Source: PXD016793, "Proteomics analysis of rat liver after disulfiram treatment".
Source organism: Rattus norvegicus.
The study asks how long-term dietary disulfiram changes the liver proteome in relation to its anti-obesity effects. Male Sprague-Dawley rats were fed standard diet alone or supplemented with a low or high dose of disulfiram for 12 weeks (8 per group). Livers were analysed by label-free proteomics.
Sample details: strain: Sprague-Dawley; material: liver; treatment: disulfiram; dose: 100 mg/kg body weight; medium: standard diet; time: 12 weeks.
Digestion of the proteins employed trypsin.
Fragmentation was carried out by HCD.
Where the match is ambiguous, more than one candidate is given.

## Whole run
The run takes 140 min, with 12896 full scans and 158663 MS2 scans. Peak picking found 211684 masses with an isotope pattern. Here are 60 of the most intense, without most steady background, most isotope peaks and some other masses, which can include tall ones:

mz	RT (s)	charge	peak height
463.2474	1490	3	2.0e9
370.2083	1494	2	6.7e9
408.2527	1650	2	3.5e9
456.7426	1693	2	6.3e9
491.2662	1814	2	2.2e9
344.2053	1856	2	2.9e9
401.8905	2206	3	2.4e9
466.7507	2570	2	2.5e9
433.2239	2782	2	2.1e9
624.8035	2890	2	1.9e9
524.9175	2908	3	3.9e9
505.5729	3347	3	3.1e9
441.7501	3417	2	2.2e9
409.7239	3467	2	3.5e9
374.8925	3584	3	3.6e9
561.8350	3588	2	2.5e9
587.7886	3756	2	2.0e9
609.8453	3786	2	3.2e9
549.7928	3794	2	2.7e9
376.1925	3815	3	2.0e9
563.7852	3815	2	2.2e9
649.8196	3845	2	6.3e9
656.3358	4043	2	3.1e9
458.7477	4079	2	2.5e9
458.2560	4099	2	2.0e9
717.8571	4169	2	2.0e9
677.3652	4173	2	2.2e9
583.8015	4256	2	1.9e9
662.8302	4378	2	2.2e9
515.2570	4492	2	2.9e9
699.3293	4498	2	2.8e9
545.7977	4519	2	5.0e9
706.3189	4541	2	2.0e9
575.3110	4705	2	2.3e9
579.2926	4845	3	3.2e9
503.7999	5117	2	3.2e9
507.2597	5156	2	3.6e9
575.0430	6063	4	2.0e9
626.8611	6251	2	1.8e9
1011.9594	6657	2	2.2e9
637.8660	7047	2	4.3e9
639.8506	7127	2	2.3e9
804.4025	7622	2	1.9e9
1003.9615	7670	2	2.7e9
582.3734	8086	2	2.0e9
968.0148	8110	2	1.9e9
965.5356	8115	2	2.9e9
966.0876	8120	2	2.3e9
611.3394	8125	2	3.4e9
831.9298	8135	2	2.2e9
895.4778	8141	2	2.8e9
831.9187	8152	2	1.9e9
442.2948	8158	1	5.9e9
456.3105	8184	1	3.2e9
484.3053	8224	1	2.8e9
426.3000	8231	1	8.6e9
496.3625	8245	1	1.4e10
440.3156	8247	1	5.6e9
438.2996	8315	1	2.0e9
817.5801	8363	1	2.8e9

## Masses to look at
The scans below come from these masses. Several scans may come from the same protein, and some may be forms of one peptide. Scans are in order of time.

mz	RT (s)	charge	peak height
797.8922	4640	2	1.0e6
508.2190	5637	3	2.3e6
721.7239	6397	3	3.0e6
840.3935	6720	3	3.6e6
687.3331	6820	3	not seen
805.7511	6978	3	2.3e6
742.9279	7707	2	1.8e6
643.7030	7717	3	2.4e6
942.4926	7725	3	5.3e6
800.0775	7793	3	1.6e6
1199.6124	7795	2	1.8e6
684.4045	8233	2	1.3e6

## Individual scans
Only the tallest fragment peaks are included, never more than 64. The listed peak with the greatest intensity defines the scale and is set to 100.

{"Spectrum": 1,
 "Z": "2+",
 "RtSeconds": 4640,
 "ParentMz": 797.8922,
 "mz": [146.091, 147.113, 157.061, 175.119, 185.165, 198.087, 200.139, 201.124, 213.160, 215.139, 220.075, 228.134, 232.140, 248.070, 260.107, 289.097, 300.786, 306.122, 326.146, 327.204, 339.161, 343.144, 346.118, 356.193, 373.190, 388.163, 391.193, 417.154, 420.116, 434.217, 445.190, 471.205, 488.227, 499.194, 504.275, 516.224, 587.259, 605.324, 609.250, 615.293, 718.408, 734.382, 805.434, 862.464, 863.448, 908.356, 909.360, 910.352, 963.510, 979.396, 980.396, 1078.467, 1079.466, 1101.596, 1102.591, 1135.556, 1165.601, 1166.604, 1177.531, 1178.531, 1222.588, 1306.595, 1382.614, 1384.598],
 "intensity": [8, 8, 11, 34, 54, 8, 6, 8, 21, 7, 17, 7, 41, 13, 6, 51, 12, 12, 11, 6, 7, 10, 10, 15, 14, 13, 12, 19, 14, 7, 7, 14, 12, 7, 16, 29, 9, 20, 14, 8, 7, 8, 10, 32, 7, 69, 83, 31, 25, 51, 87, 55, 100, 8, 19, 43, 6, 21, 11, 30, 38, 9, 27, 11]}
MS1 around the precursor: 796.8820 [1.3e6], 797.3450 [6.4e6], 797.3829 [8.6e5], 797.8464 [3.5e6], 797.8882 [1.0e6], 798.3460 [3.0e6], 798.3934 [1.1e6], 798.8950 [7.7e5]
Proposed sequence: LVC[Carbamidomethyl]SGDTGSLTLTDR (99%)
From: Glucosidase, alpha; neutral C (Ganc, D4A7G5)
Annotation:
175.119  y1
391.193  y3
504.275  y4
605.324  y5
718.408  y6
805.434  y7
862.464  y8
963.510  y9
1135.556  y11
1222.588  y12
1382.614  y13
213.160  b2
373.190  b3
185.165  a2
420.116  int(C[Carbamidomethyl]SGD)
Another precursor seems to contribute: AGC[Carbamidomethyl]QVVAPSDMMDGR (2+, m/z 797.35): y2 232.140, b3 289.097, b4 417.154, b5 516.224, y5 609.250, b6 615.293, y8 908.356, y9 979.396, y10 1078.467, y11 1177.531

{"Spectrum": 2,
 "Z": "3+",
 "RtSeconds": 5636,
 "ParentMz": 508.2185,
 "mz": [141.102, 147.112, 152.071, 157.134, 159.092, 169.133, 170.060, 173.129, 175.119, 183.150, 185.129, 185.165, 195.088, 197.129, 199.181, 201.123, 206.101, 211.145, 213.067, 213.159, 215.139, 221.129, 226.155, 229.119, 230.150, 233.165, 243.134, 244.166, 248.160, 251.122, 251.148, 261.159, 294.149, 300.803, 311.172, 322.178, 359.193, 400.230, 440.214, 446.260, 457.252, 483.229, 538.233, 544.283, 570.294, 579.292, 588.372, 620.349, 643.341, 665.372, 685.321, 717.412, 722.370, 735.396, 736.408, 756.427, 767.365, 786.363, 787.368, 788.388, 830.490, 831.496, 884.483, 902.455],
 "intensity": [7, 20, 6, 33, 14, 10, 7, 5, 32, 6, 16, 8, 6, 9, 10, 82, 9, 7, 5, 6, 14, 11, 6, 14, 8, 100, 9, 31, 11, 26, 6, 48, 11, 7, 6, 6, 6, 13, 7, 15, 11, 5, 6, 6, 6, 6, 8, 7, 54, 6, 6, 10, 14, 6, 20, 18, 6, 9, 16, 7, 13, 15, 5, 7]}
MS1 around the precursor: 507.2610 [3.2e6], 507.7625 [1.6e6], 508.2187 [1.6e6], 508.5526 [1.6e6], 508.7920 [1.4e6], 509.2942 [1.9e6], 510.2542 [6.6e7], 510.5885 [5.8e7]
Proposed sequence: unidentified

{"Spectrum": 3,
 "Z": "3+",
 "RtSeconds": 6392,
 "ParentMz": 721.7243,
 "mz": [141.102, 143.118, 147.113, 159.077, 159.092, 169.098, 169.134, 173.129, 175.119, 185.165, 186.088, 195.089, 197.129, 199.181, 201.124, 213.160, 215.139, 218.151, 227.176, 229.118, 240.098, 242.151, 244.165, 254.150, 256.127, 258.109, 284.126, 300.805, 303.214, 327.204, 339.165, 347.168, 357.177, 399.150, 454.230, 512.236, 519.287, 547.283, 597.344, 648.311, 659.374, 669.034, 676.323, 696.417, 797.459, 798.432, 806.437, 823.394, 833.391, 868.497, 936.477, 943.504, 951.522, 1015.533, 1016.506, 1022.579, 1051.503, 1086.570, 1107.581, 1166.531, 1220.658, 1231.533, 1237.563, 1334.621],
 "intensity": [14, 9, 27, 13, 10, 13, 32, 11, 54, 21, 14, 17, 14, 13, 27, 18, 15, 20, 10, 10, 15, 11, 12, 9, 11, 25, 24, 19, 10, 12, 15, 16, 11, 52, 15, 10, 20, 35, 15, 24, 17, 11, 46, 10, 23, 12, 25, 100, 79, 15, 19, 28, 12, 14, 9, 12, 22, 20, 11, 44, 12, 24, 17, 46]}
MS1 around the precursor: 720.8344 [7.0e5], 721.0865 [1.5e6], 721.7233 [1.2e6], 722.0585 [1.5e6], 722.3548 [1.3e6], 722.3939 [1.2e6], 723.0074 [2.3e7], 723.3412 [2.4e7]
Proposed sequence: TGPVTLHTQTAIHFAEQLAK (90%)
From: RNA 3'-terminal phosphate cyclase (Rtca, A0A8I6AF49)
Annotation:
147.113  y1
218.151  y2
659.374  y6
806.437  y7
943.504  y8
669.034  y18^3+
159.077  b2
256.127  b3
1107.581  b11
1220.658  b12
201.124  y2-NH3

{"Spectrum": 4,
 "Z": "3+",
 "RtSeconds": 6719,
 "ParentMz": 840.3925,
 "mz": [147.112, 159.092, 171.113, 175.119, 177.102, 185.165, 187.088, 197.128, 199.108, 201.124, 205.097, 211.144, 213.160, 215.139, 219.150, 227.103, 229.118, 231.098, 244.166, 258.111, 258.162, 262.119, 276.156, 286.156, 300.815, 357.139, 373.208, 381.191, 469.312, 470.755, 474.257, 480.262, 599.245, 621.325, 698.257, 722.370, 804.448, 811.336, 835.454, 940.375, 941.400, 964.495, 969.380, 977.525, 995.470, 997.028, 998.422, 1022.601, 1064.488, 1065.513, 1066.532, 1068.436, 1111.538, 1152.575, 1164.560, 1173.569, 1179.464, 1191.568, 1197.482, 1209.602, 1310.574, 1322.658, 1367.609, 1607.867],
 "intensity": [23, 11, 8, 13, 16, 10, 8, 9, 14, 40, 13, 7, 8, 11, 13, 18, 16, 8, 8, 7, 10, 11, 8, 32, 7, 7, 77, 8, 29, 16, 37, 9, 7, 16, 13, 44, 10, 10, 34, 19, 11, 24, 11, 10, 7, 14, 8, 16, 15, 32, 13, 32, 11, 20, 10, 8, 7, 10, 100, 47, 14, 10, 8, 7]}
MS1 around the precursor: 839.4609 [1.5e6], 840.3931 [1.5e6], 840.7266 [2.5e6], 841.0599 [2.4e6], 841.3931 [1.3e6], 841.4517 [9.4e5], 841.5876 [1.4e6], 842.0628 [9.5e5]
Proposed sequence: DLC[Carbamidomethyl]DGHLEGAEIGSTEITFTPEK (99%)
From: RNA 3'-terminal phosphate cyclase (Rtca, A0A8I6AF49)
Annotation:
147.112  y1
276.156  y2
373.208  y3
474.257  y4
621.325  y5
722.370  y6
835.454  y7
964.495  y8
1152.575  y10
1209.602  y11
1322.658  y12
229.118  b2
698.257  b6
811.336  b7
940.375  b8
1068.436  b10
1197.482  b11
599.245  b11^2+
1310.574  b12
1367.609  b13
1191.568  y11-H2O
1179.464  b11-H2O
201.124  a2
171.113  int(IG)
197.128  int(IT-H2O)
199.108  int(TP)
215.139  int(IT)
227.103  int(PE)
231.098  int(TE)

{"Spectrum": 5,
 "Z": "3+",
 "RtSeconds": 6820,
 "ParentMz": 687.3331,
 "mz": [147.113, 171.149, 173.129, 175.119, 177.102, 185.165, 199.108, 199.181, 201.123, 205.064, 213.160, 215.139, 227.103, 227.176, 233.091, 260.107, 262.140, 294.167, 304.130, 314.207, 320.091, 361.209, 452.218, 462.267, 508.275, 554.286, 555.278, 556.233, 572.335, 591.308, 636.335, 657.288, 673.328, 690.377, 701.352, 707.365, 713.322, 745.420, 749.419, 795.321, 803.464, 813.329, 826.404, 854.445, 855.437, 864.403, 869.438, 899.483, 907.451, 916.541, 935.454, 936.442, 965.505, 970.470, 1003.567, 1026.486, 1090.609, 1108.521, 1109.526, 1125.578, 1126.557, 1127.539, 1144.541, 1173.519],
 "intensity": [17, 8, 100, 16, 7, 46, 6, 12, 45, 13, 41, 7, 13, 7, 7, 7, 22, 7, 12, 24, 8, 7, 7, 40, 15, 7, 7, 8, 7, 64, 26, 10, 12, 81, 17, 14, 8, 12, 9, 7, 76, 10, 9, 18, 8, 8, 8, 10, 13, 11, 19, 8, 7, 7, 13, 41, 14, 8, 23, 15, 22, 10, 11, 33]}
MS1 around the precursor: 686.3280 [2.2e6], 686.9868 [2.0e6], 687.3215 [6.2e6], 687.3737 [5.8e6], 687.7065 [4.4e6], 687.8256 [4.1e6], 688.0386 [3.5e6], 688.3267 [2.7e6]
Proposed sequence: unidentified

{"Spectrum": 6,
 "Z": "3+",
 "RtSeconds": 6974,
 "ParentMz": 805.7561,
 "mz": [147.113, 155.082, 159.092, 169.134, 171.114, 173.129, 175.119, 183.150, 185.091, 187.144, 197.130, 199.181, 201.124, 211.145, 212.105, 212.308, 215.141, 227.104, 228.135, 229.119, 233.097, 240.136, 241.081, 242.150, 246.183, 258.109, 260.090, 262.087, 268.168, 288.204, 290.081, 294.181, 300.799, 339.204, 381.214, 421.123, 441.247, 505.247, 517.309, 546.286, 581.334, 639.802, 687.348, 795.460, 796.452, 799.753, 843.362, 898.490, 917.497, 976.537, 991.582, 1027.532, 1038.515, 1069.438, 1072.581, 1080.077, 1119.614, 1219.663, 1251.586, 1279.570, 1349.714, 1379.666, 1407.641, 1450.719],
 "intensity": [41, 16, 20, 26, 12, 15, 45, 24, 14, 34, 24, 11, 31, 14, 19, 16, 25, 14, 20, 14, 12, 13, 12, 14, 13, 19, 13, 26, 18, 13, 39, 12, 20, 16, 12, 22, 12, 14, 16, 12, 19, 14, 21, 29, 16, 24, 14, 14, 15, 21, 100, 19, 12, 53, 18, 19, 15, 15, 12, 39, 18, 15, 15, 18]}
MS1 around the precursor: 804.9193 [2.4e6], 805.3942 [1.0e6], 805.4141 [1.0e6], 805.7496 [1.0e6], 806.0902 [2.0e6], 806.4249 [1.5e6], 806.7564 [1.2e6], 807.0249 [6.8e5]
Proposed sequence: QEESTERPEPIQPVTLSLSFK (90%)
From: Selenocysteine-specific elongation factor (Eefsec, A0A8I6AN39)
Annotation:
147.113  y1
294.181  y2
381.214  y3
581.334  y5
795.460  y7
991.582  y9
258.109  b2
241.081  b2-NH3
1069.438  b9-NH3
1279.570  b11-NH3
639.802  b11-H2O^2+
1407.641  b12-NH3
799.753  p-H2O^3+
339.204  int(PIQ)

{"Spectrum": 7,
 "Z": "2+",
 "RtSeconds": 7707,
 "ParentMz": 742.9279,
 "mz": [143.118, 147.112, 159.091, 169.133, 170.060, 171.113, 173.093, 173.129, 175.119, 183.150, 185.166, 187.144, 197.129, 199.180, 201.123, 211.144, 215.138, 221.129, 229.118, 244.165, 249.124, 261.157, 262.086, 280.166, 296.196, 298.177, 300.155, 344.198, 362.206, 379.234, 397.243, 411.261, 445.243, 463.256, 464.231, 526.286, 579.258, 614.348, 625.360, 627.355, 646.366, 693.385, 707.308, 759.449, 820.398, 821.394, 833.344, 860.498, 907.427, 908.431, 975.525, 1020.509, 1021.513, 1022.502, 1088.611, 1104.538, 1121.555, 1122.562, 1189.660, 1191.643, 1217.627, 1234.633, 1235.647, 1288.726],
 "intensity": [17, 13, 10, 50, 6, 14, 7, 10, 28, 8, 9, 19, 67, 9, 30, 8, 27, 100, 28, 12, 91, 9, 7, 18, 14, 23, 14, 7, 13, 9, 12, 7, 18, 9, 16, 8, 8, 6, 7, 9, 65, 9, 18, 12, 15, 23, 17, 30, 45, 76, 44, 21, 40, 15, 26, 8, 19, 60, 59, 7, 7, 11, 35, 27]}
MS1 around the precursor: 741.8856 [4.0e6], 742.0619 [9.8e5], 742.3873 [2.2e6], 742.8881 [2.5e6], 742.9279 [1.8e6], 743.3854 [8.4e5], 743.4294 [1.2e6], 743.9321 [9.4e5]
Proposed sequence: VPVTLDTIPVFQR (99%)
From: Glucosidase, alpha; neutral C (Ganc, D4A7G5)
Annotation:
175.119  y1
646.366  y5
759.449  y6
860.498  y7
975.525  y8
1088.611  y9
1189.660  y10
1288.726  y11
693.385  y12^2+
197.129  b2
296.196  b3
397.243  b4
625.360  b6
379.234  b4-H2O
169.133  a2
280.166  int(PVT-H2O)
298.177  int(PVT)
344.198  int(PVF)
411.261  int(PVTL)
526.286  int(PVTLD)

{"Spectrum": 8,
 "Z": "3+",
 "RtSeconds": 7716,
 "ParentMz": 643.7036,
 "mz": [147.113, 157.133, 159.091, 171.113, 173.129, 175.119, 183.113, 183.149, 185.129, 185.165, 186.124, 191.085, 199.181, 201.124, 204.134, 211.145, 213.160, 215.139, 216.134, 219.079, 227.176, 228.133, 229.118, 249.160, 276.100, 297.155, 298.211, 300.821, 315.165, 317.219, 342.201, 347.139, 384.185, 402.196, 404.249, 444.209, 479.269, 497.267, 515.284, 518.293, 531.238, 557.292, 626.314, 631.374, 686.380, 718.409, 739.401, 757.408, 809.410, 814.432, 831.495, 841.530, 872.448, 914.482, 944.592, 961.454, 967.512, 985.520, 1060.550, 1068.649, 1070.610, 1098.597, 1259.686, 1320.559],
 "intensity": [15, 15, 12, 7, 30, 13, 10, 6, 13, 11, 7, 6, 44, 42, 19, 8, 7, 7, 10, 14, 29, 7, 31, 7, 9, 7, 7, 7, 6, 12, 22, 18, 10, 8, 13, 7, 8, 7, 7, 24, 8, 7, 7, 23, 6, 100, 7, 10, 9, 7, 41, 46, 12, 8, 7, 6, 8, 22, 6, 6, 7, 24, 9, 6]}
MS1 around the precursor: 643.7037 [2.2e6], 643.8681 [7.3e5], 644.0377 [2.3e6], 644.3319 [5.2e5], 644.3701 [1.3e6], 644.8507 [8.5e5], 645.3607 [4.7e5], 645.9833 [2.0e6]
Proposed sequence: IDLLSKDEALISINSLGK (99%)
From: Glucosidase, alpha; neutral C (Ganc, D4A7G5)
Annotation:
147.113  y1
204.134  y2
317.219  y3
404.249  y4
518.293  y5
631.374  y6
718.409  y7
831.495  y8
1259.686  y12
229.118  b2
342.201  b3
914.482  b8
985.520  b9
1098.597  b10
186.124  y2-H2O
967.512  b9-H2O
201.124  a2
1070.610  a10
157.133  int(AL-CO)
171.113  int(LG)
185.129  int(AL)
199.181  int(LL-CO)
216.134  int(SK)
227.176  int(LL)
228.133  int(IN)
297.155  int(SIN-H2O)
298.211  int(ALI)
315.165  int(SIN)
402.196  int(SINS)
444.209  int(KDEA)

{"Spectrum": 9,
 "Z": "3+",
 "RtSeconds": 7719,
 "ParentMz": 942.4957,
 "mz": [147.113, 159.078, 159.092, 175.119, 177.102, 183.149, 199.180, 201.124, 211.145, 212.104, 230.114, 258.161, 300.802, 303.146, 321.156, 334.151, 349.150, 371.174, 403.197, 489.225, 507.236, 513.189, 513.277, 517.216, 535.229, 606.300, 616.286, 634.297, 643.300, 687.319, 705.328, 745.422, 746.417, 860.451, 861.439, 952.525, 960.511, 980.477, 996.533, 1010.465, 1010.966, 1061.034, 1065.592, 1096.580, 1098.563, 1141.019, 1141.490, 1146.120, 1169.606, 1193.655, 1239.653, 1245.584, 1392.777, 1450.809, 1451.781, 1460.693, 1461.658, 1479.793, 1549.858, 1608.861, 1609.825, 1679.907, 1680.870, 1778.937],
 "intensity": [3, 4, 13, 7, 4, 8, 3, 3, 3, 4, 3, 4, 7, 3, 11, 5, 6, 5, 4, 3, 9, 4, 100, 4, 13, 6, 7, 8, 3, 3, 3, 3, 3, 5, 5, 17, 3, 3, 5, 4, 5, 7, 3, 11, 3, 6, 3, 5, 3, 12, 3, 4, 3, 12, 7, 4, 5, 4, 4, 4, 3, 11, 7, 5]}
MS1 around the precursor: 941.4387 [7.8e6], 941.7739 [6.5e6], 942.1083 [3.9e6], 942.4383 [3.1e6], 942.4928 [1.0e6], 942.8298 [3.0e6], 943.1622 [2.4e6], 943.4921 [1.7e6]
Proposed sequence: GSGFWVAESGGQIVGTVGALPVKDPPSGR (90%)
From: N-acetyltransferase 8 (Nat8, Q9QXT3)
Annotation:
175.119  y1
513.277  y5
952.525  y9
1065.592  y10
1193.655  y12
1450.809  y15
1549.858  y16
996.533  y21^2+
1096.580  y23^2+
1146.120  y24^2+
349.150  b4
535.229  b5
634.297  b6
705.328  b7
517.216  b5-H2O
616.286  b6-H2O
687.319  b7-H2O
321.156  a4
507.236  a5
606.300  a6
159.078  int(GT)
183.149  int(LP-CO)
201.124  int(TV)
211.145  int(LP)
159.092  W immonium

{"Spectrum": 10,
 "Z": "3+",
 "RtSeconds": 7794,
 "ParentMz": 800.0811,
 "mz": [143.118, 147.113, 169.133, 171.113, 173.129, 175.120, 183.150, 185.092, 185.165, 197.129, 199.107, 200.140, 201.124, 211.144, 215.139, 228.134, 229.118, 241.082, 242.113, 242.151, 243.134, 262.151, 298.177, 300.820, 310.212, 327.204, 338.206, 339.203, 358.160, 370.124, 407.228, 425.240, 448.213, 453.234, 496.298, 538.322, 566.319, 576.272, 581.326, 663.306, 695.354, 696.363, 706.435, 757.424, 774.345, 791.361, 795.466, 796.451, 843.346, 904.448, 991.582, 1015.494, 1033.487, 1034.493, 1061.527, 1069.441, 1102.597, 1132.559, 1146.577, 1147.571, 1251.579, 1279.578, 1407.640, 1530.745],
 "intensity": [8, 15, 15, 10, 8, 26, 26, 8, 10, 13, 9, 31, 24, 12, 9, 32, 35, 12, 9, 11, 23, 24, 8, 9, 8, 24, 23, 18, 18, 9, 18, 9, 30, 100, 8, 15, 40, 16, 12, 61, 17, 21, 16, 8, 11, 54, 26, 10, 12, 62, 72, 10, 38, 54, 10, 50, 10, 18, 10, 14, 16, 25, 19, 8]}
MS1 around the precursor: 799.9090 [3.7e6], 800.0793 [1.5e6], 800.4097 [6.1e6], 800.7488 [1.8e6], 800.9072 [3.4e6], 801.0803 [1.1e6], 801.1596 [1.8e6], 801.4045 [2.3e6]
Against scan 6, the neutral mass is about 17.02 Da lighter. The peaks in common include that scan's y1, y5, y7 and y9. Shifted by that mass: scan 6's b2 to 241.082.
Proposed sequence: [Gln->pyro-Glu]-QEESTERPEPIQPVTLSLSFK (90%)
From: Selenocysteine-specific elongation factor (Eefsec, A0A8I6AN39)
Annotation:
147.113  y1
581.326  y5
795.466  y7
991.582  y9
496.298  y9^2+
241.082  b2
370.124  b3
843.346  b7
1069.441  b9
1279.578  b11
1407.640  b12
1251.579  a11
298.177  int(PVT)
339.203  int(PIQ)

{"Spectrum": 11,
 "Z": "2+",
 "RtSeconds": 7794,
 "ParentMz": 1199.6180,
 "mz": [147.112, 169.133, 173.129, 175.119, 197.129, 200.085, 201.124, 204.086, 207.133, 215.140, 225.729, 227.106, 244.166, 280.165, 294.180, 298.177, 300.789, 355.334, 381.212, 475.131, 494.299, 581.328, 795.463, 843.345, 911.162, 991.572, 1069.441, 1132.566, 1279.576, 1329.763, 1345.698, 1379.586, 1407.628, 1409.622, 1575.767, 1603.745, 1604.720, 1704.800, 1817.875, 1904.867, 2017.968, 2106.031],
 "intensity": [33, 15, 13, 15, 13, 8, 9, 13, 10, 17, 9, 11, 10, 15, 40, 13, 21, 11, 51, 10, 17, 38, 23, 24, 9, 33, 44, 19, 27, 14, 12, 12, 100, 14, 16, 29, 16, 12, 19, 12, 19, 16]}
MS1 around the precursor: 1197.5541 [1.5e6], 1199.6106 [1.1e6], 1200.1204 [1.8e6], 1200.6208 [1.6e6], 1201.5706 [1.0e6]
The same neutral mass as scan 10, at another charge and at about the same time. The peaks in common include that scan's b7, b9, b11, b12, y1, y5, y7 and y9.
Proposed sequence: [Gln->pyro-Glu]-QEESTERPEPIQPVTLSLSFK (90%)
From: Selenocysteine-specific elongation factor (Eefsec, A0A8I6AN39)
Annotation:
147.112  y1
294.180  y2
381.212  y3
494.299  y4
581.328  y5
795.463  y7
991.572  y9
1329.763  y12
843.345  b7
1069.441  b9
1279.576  b11
1407.628  b12
1603.745  b14
1704.800  b15
1817.875  b16
2017.968  b18
1575.767  a14
169.133  int(PV-CO)
173.129  int(VT-CO)
197.129  int(PV)
201.124  int(VT)
215.140  int(TL)
280.165  int(PVT-H2O)
298.177  int(PVT)

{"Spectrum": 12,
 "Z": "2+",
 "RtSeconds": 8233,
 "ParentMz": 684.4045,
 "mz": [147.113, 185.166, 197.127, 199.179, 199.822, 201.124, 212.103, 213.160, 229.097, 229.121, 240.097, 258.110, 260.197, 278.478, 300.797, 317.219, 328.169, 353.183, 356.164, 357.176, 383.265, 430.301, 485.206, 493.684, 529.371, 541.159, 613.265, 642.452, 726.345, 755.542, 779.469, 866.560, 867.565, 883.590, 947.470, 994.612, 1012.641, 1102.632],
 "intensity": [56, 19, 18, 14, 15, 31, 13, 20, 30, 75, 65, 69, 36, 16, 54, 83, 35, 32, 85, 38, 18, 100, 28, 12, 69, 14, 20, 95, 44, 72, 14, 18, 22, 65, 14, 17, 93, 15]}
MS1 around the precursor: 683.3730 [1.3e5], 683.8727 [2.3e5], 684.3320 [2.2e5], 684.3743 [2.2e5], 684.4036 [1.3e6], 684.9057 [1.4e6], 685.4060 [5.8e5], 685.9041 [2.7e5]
Proposed sequence: C[Pyro-carbamidomethyl]IVEQILVLGLK (70%)
From: Glucosidase, alpha; neutral C (Ganc, D4A7G5), if the peptide is right
Annotation:
147.113  y1
260.197  y2
317.219  y3
430.301  y4
529.371  y5
642.452  y6
755.542  y7
883.590  y8
1012.641  y9
356.164  b3
485.206  b4
613.265  b5
726.345  b6
229.097  a2
328.169  a3
185.166  int(IV-CO)
213.160  int(IV)
240.097  int(EQ-H2O)
258.110  int(EQ)
357.176  int(VEQ)
383.265  int(LVLG)

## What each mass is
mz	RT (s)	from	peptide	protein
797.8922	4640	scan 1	LVC[Carbamidomethyl]SGDTGSLTLTDR	Ganc
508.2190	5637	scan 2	unassigned	-
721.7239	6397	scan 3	TGPVTLHTQTAIHFAEQLAK	Rtca
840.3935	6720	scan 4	DLC[Carbamidomethyl]DGHLEGAEIGSTEITFTPEK	Rtca
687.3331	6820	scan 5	unassigned	-
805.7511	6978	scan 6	QEESTERPEPIQPVTLSLSFK	Eefsec
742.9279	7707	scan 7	VPVTLDTIPVFQR	Ganc
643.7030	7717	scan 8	IDLLSKDEALISINSLGK	Ganc
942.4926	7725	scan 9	GSGFWVAESGGQIVGTVGALPVKDPPSGR	Nat8
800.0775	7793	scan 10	[Gln->pyro-Glu]-QEESTERPEPIQPVTLSLSFK	Eefsec
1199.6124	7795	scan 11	[Gln->pyro-Glu]-QEESTERPEPIQPVTLSLSFK	Eefsec
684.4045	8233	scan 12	C[Pyro-carbamidomethyl]IVEQILVLGLK (uncertain)	Ganc, if the peptide is right

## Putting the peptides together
- Scans 1, 7 and 8: 3 peptides of Glucosidase, alpha; neutral C (Ganc, D4A7G5). These scans cover residues 111-125, 140-157 and 761-773 of its 913 residues. Scan 12 may belong here too.
- Scans 3 and 4: 2 peptides of RNA 3'-terminal phosphate cyclase (Rtca, A0A8I6AF49). These scans cover residues 61-83 and 314-333 of its 366 residues.